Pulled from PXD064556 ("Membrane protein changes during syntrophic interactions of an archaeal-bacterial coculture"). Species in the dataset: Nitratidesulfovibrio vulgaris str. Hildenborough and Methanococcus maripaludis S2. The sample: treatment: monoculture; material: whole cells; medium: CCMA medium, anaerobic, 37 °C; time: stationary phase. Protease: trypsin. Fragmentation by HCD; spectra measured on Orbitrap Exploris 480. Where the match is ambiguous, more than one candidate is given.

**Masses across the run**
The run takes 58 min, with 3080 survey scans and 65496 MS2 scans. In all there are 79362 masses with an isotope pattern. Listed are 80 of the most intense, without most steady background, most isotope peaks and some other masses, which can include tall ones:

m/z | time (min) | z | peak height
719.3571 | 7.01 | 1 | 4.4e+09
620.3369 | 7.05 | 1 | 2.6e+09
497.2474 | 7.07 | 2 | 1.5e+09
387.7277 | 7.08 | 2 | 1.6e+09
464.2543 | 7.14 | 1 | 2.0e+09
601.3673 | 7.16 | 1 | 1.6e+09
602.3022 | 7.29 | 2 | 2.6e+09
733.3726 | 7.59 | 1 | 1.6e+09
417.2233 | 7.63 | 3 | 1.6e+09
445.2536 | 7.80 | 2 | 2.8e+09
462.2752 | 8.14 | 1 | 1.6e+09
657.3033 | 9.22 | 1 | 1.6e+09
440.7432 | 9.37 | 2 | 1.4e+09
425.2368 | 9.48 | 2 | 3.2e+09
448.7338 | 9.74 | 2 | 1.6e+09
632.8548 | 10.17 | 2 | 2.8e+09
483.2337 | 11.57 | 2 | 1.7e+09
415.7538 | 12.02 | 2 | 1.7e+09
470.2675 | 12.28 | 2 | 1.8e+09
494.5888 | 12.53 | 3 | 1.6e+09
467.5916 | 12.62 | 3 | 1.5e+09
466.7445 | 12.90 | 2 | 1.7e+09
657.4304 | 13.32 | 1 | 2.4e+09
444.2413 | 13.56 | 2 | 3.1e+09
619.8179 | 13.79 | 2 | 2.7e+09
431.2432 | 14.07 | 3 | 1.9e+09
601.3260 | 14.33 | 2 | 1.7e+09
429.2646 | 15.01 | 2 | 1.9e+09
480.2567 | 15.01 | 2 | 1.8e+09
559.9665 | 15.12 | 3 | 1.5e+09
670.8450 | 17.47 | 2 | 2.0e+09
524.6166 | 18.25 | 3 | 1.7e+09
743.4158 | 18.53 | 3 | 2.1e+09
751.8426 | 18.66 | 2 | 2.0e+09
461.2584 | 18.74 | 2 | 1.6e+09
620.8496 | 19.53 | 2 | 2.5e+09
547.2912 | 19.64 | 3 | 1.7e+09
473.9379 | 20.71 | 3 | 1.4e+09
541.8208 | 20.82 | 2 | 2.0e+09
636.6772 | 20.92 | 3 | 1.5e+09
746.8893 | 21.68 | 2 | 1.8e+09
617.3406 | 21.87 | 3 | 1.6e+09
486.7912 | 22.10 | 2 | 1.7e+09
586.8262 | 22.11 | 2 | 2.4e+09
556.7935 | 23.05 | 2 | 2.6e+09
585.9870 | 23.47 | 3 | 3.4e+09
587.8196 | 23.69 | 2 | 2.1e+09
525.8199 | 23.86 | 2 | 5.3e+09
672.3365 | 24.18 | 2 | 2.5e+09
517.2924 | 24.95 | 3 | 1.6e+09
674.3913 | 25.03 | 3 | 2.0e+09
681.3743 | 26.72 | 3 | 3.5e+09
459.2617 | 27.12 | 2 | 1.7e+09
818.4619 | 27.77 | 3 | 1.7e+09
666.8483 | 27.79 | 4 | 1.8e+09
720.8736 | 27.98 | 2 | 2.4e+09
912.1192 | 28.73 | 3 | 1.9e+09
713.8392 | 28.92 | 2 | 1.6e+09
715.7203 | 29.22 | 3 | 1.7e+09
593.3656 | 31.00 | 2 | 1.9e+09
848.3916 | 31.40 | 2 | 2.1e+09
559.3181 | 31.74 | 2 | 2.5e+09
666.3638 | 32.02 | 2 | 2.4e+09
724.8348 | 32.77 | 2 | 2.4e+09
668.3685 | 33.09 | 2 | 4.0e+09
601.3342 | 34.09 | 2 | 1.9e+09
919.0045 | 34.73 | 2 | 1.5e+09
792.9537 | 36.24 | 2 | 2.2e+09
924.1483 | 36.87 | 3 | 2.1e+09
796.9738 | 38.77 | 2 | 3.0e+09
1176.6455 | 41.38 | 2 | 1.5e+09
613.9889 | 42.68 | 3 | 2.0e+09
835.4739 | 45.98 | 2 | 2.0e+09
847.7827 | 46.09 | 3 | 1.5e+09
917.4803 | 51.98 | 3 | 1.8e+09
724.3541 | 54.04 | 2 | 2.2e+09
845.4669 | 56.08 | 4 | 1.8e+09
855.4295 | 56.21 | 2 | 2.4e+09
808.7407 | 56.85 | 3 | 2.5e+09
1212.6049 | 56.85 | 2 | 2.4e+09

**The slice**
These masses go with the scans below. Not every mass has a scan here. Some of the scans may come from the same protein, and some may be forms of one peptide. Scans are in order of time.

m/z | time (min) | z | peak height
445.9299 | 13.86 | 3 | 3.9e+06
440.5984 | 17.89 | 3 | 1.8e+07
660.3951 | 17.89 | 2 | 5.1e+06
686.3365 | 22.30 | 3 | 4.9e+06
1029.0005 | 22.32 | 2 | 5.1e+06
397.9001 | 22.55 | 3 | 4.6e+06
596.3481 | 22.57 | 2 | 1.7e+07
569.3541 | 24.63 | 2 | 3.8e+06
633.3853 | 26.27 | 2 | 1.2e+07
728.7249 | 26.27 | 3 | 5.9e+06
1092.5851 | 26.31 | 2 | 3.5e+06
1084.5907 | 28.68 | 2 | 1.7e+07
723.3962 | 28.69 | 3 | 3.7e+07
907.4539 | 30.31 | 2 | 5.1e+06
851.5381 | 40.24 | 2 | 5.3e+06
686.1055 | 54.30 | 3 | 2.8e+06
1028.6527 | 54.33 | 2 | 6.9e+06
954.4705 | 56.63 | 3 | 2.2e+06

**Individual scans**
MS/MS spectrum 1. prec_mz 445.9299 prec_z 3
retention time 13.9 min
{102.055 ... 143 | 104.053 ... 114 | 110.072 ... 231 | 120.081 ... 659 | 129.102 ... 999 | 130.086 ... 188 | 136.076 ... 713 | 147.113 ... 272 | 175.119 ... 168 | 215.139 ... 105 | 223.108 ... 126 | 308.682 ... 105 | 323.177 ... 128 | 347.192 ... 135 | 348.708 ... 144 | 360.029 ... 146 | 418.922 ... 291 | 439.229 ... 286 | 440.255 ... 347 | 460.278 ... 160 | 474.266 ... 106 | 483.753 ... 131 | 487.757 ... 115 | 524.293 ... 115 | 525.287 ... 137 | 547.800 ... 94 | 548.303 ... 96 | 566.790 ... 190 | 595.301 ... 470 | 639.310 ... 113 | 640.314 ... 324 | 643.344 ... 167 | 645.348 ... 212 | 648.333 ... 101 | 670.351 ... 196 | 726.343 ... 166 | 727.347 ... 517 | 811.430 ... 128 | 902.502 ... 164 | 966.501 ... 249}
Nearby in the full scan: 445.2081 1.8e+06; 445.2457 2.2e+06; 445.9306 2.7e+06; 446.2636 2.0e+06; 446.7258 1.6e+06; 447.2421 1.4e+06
Matches:
1. KLKPYM(ox)VLAEK	99%
Peaks accounted for:
129.102	y1-H2O
136.076	Y immonium
440.255	parent-NH3 3+
147.113	y1
966.501	y8
130.086	y1-NH3
902.502	y8-CH4SO
460.278	y4
102.055	E immonium
347.192	y3
483.753	y8 2+
104.053	M immonium
548.303	y9 2+ iso1
547.800	y9 2+

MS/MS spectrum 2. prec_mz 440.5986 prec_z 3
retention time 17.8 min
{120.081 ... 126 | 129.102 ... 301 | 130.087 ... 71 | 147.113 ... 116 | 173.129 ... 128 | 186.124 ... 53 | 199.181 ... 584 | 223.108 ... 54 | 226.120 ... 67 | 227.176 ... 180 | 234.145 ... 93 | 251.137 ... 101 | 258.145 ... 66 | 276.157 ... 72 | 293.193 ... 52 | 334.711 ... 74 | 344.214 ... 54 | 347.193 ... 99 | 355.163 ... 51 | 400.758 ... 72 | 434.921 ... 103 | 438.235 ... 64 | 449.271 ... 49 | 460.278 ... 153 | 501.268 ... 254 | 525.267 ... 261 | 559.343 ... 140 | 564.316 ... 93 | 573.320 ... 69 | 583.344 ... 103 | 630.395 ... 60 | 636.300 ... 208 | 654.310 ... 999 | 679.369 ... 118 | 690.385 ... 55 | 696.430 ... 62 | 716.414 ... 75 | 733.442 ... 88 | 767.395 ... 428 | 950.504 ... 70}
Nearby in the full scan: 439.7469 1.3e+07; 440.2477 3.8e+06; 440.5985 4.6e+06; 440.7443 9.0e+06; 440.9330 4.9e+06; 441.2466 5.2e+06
Against scan 1, this peptide measures about 15.99 Da lighter. Shared peaks include scan 1's y1, y3 and y4. Moved by the same mass: scan 1's y8 to 950.504.
Matches:
1. KLKPYMVLAEK	99%
Peaks accounted for:
129.102	y1-H2O
460.278	y4
559.343	y5
147.113	y1
434.921	parent-NH3 3+
347.193	y3
276.157	y2
130.087	y1-NH3
950.504	y8
258.145	y2-H2O
630.395	b5
690.385	y6

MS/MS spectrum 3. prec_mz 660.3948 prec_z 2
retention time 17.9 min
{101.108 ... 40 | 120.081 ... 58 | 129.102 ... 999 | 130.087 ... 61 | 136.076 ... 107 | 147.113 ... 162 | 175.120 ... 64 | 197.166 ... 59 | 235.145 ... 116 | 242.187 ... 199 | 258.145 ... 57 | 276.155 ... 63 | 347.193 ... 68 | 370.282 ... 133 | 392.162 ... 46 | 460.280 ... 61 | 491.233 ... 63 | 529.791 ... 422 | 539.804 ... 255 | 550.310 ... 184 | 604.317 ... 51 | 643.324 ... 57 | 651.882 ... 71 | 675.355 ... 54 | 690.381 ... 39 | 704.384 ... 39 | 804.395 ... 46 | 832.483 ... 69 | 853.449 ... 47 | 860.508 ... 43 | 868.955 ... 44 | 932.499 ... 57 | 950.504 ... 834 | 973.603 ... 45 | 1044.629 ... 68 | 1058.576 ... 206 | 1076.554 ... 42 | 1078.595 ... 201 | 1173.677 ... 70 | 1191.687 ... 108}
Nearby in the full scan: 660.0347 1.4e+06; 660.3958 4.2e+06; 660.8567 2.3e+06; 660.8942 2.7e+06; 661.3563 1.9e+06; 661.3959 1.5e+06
The same neutral mass as scan 2, at another charge and at about the same time. The peaks in common include scan 2's y1, y2, y3, y4, y6 and y8.
Matches:
1. KLKPYMVLAEK	99%
Peaks accounted for:
129.102	y1-H2O
950.504	y8
539.804	y9 2+
1078.595	y9
242.187	b2
147.113	y1
370.282	b3
1191.687	y10
136.076	Y immonium
651.882	parent-NH3 2+
1173.677	b10
1044.629	b9
347.193	y3
491.233	internal-PYMV
276.155	y2
130.087	y1-NH3
460.280	y4
932.499	y8-H2O
258.145	y2-H2O
675.355	internal-PYMVLA
604.317	internal-PYMVL
853.449	y7
392.162	internal-PYM
973.603	b8
860.508	b7
101.108	a1
690.381	y6

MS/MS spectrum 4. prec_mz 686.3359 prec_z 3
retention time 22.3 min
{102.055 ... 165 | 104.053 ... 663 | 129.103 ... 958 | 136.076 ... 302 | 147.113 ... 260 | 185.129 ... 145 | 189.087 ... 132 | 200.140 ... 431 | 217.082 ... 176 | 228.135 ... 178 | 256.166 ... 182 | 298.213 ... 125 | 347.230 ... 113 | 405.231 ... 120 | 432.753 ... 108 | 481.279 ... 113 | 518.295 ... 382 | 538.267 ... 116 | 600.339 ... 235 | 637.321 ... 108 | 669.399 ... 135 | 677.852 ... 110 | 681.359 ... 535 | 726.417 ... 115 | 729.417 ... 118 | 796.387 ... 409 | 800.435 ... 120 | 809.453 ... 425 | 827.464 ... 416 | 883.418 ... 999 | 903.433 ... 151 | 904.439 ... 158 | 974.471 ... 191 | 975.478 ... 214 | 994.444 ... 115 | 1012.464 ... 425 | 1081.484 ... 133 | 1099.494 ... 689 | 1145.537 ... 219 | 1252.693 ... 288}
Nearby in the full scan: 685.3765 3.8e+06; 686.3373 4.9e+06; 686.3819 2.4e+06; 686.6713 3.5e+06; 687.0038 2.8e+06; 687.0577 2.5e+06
Matches:
1. NIKIAEGTMSESDYGNSIK	99%
Peaks accounted for:
883.418	y8
129.103	y1-H2O
1099.494	y10
104.053	M immonium
681.359	y6
200.140	a2
809.453	b8-H2O
1012.464	y9
827.464	b8
796.387	y7
518.295	y5
136.076	Y immonium
147.113	y1
228.135	b2
217.082	internal-SE
102.055	E immonium
185.129	internal-IA
669.399	b6
1081.484	y10-H2O
189.087	internal-SE-CO
405.231	b8-H2O 2+
726.417	b7
994.444	y9-H2O
347.230	y3

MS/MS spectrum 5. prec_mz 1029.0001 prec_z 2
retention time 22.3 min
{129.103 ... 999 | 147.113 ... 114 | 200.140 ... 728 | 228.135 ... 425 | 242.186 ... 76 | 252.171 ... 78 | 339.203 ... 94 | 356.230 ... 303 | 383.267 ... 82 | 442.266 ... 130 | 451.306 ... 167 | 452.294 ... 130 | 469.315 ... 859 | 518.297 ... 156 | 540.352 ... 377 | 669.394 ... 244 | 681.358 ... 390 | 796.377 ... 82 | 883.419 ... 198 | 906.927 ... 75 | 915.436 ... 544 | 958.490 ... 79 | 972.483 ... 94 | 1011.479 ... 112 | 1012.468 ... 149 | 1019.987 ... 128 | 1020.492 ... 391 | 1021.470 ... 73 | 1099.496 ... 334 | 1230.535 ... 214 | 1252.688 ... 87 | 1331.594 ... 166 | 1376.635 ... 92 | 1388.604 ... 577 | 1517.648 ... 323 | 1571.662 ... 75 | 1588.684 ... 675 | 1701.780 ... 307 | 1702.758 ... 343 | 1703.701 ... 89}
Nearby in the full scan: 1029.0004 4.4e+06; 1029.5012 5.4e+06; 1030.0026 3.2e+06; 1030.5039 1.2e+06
The same neutral mass as scan 4, in a different charge state and at about the same time. Recurring here: scan 4's b2, b6, y1, y5, y6, y8, y9 and y10.
Matches:
1. NIKIAEGTMSESDYGNSIK	99%
Peaks accounted for:
129.103	y1-H2O
469.315	b4
200.140	a2
1588.684	y15
1388.604	y13
915.436	y17 2+
228.135	b2
1020.492	parent-NH3 2+
681.358	y6
540.352	b5
1099.496	y10
1517.648	y14
1701.780	y16
356.230	b3
669.394	b6
1230.535	y11
883.419	y8
451.306	b4-H2O
1331.594	y12
518.297	y5
1012.468	y9
442.266	internal-KIAE
1019.987	parent-H2O 2+
147.113	y1
339.203	b3-NH3
1376.635	b13
242.186	y2-H2O
1571.662	y15-NH3
906.927	y17-NH3 2+

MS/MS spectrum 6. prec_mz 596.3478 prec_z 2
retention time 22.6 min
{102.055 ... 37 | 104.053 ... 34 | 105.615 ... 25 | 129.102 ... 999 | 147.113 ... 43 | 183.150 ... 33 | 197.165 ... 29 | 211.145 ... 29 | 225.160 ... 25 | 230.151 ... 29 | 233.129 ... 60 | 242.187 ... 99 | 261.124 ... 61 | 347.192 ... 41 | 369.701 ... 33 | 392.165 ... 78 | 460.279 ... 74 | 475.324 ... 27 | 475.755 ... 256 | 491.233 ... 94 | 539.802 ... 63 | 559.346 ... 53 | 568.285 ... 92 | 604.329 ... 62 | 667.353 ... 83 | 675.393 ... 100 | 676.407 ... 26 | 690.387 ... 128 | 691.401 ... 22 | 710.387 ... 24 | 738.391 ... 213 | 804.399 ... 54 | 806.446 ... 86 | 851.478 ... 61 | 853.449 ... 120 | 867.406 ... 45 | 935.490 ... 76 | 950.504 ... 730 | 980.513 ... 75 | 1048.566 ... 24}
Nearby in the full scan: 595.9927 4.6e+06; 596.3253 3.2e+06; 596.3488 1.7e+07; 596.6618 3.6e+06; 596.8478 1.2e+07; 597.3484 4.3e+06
Relative to scan 2, the neutral mass is about 128.09 Da lighter. Shared peaks include scan 2's y1, y3, y4, y5, y6 and y8.
Matches:
1. LKPYMVLAEK	99%
Peaks accounted for:
129.102	y1-H2O
950.504	y8
475.755	y8 2+
690.387	y6
853.449	y7
242.187	b2
491.233	internal-PYMV
392.165	internal-PYM
460.279	y4
539.802	y9 2+
559.346	y5
147.113	y1
347.192	y3
102.055	E immonium
104.053	M immonium
225.160	b2-NH3
Likely also present: ARNPEVALEMAETKVK [z=3] - y4 475.324, b5 568.285, b6 667.353, b7 738.391, y7 806.446, b8 851.478, y8 935.490, b9 980.513, y9 1048.566

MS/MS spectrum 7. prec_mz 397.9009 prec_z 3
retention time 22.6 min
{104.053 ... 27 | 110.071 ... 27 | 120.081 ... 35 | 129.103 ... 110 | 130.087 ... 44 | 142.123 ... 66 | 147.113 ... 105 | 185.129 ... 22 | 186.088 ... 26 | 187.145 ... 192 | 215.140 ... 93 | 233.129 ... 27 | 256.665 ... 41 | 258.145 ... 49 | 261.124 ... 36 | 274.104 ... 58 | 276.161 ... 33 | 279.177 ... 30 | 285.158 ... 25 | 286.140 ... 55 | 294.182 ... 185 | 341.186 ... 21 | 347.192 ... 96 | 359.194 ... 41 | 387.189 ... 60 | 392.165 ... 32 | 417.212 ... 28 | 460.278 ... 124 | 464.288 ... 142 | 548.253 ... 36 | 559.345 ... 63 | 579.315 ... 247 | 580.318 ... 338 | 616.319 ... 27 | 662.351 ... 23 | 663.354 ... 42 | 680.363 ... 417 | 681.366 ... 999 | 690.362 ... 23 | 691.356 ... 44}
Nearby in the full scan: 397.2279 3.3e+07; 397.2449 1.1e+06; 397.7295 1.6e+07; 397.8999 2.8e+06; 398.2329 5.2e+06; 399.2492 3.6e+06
Same neutral mass as scan 6, at another charge and at about the same time. Shared peaks include scan 6's y1, y3, y4 and y5.
Matches:
1. LKPYMVLAEK	90%
Peaks accounted for:
460.278	y4
129.103	y1-H2O
147.113	y1
347.192	y3
559.345	y5
258.145	y2-H2O
130.087	y1-NH3
616.319	b5-NH3
104.053	M immonium

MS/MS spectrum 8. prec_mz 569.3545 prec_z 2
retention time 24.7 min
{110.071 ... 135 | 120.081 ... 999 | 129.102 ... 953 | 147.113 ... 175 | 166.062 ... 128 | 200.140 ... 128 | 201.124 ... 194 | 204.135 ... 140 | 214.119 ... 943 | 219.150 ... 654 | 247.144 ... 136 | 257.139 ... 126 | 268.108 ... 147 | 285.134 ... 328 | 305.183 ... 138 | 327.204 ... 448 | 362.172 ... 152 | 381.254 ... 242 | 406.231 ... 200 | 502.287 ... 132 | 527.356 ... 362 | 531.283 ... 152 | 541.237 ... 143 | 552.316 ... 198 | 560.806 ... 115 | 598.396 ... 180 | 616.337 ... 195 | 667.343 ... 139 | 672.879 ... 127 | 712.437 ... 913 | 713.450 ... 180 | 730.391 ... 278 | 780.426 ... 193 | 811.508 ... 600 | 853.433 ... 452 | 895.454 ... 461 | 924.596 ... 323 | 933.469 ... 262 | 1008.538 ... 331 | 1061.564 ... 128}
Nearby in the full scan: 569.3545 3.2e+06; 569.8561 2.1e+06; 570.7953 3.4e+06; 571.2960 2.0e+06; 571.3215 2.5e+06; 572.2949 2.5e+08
Matches:
1. VNLVNAPVIAK	99%
Peaks accounted for:
129.102	y1-H2O
214.119	b2
712.437	y7
811.508	y8
327.204	b3
527.356	y5
924.596	y9
201.124	y2-NH3
598.396	y6
147.113	y1
200.140	y2-H2O

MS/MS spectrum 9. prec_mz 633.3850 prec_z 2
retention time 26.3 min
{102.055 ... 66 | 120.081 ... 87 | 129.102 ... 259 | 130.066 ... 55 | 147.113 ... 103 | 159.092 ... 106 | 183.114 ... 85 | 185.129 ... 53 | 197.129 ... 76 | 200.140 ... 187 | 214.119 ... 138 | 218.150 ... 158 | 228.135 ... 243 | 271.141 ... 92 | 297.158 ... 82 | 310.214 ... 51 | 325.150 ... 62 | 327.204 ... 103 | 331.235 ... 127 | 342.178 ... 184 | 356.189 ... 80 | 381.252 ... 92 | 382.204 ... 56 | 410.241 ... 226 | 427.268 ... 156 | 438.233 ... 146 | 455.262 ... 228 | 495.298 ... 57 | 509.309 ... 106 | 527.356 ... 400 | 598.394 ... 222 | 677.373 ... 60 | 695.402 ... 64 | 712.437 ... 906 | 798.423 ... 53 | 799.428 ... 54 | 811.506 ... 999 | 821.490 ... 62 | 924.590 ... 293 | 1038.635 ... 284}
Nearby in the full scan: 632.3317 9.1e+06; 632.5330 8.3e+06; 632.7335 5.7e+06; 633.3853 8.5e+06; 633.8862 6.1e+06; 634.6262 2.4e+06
Compared with scan 8, this peptide measures about 128.06 Da heavier. The peaks in common include scan 8's y1, y5, y6, y7, y8 and y9. Shifted by that mass: scan 8's b2 to 342.178 (b4 here), b3 to 455.262 (b5 here).
Matches:
1. AGVNLVNAPVIAK	99%
Peaks accounted for:
811.506	y8
712.437	y7
527.356	y5
924.590	y9
1038.635	y10
129.102	y1-H2O
228.135	b3
455.262	b5
598.394	y6
200.140	a3
342.178	b4
218.150	y2
427.268	a5
438.233	b5-NH3
214.119	internal-VN
331.235	y3
327.204	internal-VNL
147.113	y1
381.252	internal-APVI
271.141	internal-GVN
197.129	internal-PV
325.150	b4-NH3
185.129	internal-IA
310.214	internal-PVI

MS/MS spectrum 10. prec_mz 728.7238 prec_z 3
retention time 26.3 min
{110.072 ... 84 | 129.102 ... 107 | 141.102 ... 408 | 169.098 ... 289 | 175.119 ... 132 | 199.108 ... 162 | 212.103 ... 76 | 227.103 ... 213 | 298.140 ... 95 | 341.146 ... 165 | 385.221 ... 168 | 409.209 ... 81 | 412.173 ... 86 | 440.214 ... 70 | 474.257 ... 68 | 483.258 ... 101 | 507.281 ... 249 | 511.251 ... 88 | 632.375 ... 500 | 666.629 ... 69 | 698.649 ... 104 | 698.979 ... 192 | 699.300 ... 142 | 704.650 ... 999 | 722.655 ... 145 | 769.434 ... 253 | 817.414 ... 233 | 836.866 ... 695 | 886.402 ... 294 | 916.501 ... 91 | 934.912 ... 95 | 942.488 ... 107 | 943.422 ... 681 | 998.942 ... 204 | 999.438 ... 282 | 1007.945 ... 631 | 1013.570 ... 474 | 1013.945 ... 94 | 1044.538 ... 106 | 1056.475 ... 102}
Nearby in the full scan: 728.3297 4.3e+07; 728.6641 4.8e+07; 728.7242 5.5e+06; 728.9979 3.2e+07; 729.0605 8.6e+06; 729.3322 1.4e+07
Matches:
1. ILKGESAENVVNLPM(ox)VPTEK	60%
Peaks accounted for:
817.414	y7
129.102	y1-H2O
942.488	b9
1044.538	y9
409.209	y7 2+
474.257	y4

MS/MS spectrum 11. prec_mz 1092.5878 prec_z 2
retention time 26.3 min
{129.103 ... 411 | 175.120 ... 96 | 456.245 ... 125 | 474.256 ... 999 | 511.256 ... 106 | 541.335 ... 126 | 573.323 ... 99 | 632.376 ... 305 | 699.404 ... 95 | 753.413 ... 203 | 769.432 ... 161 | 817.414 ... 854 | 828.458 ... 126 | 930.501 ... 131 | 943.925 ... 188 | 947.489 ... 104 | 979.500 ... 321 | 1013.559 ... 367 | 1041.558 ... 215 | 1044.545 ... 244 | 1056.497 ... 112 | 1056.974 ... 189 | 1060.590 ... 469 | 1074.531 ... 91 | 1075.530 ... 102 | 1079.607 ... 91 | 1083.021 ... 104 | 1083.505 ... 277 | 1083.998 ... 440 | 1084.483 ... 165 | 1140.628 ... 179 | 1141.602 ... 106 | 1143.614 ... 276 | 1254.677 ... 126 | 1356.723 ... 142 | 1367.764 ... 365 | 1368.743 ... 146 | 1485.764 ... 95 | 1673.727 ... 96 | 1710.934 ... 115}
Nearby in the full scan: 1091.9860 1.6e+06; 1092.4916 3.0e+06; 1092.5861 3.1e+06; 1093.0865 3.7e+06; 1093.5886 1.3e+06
Matches:
1. ILKGESAENVVNLPM(ox)VPTEK	99%
Peaks accounted for:
474.256	y4
817.414	y7
1060.590	parent-CH4SO 2+
129.103	y1-H2O
1013.559	a10
1367.764	b13
979.500	y18 2+
1143.614	y10
1044.545	y9
1041.558	b10
753.413	y7-CH4SO
1140.628	b11
1356.723	y12
930.501	y8
541.335	b5
1254.677	b12
456.245	y4-H2O
573.323	y5
1485.764	y13
699.404	b7
1079.607	y10-CH4SO

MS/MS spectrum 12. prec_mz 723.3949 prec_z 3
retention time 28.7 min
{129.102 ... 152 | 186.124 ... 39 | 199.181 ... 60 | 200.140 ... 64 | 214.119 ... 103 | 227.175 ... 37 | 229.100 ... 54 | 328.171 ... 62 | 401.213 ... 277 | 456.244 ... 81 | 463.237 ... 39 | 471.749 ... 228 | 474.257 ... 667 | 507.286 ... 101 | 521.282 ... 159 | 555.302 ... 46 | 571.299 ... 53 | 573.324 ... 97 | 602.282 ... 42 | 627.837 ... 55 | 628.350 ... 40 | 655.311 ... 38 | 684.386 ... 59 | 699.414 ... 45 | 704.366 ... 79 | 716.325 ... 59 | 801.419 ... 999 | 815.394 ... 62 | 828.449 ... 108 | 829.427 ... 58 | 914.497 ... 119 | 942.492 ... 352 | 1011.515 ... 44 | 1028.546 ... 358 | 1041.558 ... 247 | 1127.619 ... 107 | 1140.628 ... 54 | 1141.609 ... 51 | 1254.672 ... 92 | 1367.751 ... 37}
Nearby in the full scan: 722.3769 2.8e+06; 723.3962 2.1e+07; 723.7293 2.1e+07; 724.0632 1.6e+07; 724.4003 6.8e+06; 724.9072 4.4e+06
Compared with scan 11, the neutral mass is about 16.00 Da lighter. Shared peaks include scan 11's b10, b11, b12, b13, y4 and y5. Moved by the same mass: scan 11's y7 to 801.419, y8 to 914.497, y9 to 1028.546, y10 to 1127.619.
Matches:
1. ILKGESAENVVNLPMVPTEK	99%
Peaks accounted for:
801.419	y7
474.257	y4
1028.546	y9
942.492	b9
401.213	y7 2+
1041.558	b10
471.749	b9 2+
521.282	b10 2+
129.102	y1-H2O
914.497	y8
828.449	b8
1127.619	y10
214.119	internal-NV
573.324	y5
1254.672	b12
456.244	y4-H2O
704.366	y6
328.171	internal-PMV
199.181	a2
684.386	b13 2+
627.837	b12 2+
229.100	internal-PM
1140.628	b11
555.302	y10-H2O 2+
463.237	b9-NH3 2+
186.124	internal-KG
655.311	internal-PMVPTE
1367.751	b13
227.175	b2

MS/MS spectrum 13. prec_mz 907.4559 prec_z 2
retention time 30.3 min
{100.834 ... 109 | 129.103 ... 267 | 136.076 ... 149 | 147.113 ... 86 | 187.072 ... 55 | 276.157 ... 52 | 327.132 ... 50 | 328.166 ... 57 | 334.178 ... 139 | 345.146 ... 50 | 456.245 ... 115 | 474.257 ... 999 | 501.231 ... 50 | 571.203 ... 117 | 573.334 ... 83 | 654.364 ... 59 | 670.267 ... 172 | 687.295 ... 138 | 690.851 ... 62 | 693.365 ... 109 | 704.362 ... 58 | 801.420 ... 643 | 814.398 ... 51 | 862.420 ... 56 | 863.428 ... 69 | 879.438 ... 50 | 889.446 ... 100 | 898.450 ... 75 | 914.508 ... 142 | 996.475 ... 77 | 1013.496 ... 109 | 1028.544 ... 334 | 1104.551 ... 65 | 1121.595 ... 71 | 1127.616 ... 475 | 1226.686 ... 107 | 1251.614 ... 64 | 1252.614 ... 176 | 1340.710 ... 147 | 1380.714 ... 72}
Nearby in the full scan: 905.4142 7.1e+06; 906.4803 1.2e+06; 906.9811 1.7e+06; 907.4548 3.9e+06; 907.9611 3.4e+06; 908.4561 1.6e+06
Against scan 12, the neutral mass is about 354.27 Da lighter. Recurring here: scan 12's y4, y5, y6, y7, y8, y9 and y10. Moved by the same mass: scan 12's b10 to 687.295 (b7 here), b13 to 1013.496 (b10 here).
Matches:
1. GESAENVVNLPMVPTEK	99%
Peaks accounted for:
474.257	y4
801.420	y7
1127.616	y10
1028.544	y9
129.103	y1-H2O
670.267	b7-NH3
914.508	y8
687.295	b7
571.203	b6-NH3
456.245	y4-H2O
1013.496	b10
1226.686	y11
147.113	y1
573.334	y5
996.475	b10-NH3
898.450	parent-H2O 2+
704.362	y6
187.072	b2
276.157	y2
327.132	b4-H2O
345.146	b4
Likely also present: AVYVKFEISQELEEK [z=2] - b3 334.178, y7 862.420, y9 1104.551, y10 1251.614

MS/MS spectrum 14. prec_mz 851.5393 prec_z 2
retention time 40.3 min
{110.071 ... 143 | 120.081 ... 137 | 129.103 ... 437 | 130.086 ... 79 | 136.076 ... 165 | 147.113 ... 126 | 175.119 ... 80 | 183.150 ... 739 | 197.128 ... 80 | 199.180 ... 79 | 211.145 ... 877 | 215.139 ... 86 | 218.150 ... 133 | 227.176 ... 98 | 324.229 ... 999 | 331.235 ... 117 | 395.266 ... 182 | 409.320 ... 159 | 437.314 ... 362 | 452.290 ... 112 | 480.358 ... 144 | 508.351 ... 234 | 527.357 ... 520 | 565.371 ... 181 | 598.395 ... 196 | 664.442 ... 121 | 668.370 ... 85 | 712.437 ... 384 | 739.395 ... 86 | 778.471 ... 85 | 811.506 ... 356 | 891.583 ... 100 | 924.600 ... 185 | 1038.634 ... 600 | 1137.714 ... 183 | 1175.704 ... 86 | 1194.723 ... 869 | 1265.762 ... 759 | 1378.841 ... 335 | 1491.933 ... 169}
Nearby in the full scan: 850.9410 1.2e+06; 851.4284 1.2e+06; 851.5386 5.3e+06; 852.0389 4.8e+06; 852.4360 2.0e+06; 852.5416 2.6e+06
Relative to scan 9, the neutral mass is about 436.31 Da heavier. Recurring here: scan 9's y1, y2, y3, y5, y6, y7, y8 and y10. Moved by the same mass: that scan's b3 to 664.442 (b7 here).
Matches:
1. PILLAGVNLVNAPVIAK	99%
Peaks accounted for:
324.229	b3
211.145	b2
1194.723	y12
1265.762	y13
183.150	a2
1038.634	y10
527.357	y5
129.103	y1-H2O
712.437	y7
437.314	b4
811.506	y8
1378.841	y14
508.351	b5
598.395	y6
565.371	b6
1491.933	y15
409.320	a4
480.358	a5
218.150	y2
147.113	y1
664.442	b7
331.235	y3
227.176	internal-IL
197.128	internal-PV
199.180	internal-IL-CO
130.086	y1-NH3

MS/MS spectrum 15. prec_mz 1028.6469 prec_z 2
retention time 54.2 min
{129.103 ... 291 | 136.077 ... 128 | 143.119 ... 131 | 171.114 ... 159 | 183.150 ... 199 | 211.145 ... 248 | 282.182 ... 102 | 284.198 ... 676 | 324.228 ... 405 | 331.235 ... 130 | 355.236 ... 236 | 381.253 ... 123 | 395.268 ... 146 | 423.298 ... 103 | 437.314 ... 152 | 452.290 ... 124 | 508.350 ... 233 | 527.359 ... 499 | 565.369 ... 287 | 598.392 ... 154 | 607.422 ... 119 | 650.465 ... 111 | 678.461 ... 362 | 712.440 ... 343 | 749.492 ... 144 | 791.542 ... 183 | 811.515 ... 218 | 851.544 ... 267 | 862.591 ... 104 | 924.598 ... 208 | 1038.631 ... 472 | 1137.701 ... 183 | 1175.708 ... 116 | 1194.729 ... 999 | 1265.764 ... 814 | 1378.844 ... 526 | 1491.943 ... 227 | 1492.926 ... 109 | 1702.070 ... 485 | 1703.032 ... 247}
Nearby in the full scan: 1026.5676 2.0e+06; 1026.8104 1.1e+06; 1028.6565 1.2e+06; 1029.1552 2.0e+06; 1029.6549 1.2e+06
Compared with scan 14, this peptide measures about 354.22 Da heavier. Shared peaks include that scan's y6, y7, y8, y10, y12, y13, y14 and y15. Shifted by that mass: that scan's b2 to 565.369 (b6 here), b4 to 791.542 (b8 here).
Matches:
1. GILAPILLAGVNLVNAPVIAK	99%
Peaks accounted for:
1194.729	y12
1265.764	y13
284.198	b3
1378.844	y14
527.359	y5
1702.070	y17
1038.631	y10
324.228	internal-PIL
678.461	b7
712.440	y7
129.103	y1-H2O
565.369	b6
851.544	y17 2+
211.145	internal-PI
355.236	b4
508.350	internal-PILLA
1491.943	y15
811.515	y8
924.598	y9
183.150	internal-PI-CO
1137.701	y11
791.542	b8
171.114	b2
598.392	y6
437.314	internal-PILL
395.268	internal-ILAP
143.119	a2
331.235	y3
452.290	b5
381.253	internal-APVI
650.465	a7
862.591	b9
282.182	internal-LAP

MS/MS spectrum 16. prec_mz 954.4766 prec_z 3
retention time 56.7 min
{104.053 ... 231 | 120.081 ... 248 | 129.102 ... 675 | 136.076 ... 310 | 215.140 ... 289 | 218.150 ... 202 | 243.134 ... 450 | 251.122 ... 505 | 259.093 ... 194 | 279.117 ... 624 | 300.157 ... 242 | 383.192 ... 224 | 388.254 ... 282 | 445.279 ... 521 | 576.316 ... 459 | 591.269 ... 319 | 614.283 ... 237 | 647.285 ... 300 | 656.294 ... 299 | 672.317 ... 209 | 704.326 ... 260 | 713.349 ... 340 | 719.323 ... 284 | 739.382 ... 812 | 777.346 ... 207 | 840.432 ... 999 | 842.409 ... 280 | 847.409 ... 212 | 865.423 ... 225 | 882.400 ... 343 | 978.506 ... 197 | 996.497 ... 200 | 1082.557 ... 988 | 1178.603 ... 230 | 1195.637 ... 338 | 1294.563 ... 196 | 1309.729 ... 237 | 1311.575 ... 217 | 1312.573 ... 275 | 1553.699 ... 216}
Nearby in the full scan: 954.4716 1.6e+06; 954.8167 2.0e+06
Matches:
1. MGSMAIQYLDNSIELLEITYMGGLAK	99%
Peaks accounted for:
840.432	y8
1082.557	y10
739.382	y7
129.102	y1-H2O
445.279	y5
576.316	y6
243.134	internal-IE
1195.637	y11
591.269	b6
136.076	Y immonium
215.140	internal-IT
719.323	b7
388.254	y4
1312.573	b12 iso1
104.053	M immonium
1311.575	b12
1553.699	b14
218.150	y2

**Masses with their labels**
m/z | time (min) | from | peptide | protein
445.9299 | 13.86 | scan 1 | KLKPYM(ox)VLAEK | serA
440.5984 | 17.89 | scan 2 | KLKPYMVLAEK | serA
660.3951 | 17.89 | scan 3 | KLKPYMVLAEK | serA
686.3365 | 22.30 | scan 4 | NIKIAEGTMSESDYGNSIK | serA
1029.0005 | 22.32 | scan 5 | NIKIAEGTMSESDYGNSIK | serA
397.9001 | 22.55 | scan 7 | LKPYMVLAEK | serA
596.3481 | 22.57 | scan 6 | LKPYMVLAEK | serA
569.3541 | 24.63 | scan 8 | VNLVNAPVIAK | serA
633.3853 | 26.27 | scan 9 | AGVNLVNAPVIAK | serA
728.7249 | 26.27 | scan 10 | ILKGESAENVVNLPM(ox)VPTEK (uncertain) | serA, if the peptide is right
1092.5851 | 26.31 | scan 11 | ILKGESAENVVNLPM(ox)VPTEK | serA
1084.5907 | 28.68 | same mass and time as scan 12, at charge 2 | ILKGESAENVVNLPMVPTEK | serA
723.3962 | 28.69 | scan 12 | ILKGESAENVVNLPMVPTEK | serA
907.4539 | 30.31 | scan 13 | GESAENVVNLPMVPTEK | serA
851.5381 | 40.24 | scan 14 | PILLAGVNLVNAPVIAK | serA
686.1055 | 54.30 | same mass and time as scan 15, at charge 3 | GILAPILLAGVNLVNAPVIAK | serA
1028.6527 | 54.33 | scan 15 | GILAPILLAGVNLVNAPVIAK | serA
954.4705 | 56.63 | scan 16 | MGSMAIQYLDNSIELLEITYMGGLAK | serA

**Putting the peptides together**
- Scans 1, 2, 3, 4, 5, 6, 7, 8, 9, 11, 12, 13, 14, 15 and 16: 10 peptides of D-3-phosphoglycerate dehydrogenase (serA, Q6LWW6). These scans cover residues 300-319, 322-358, 371-391 and 394-412 of its 523 residues. Scan 10 may belong here too.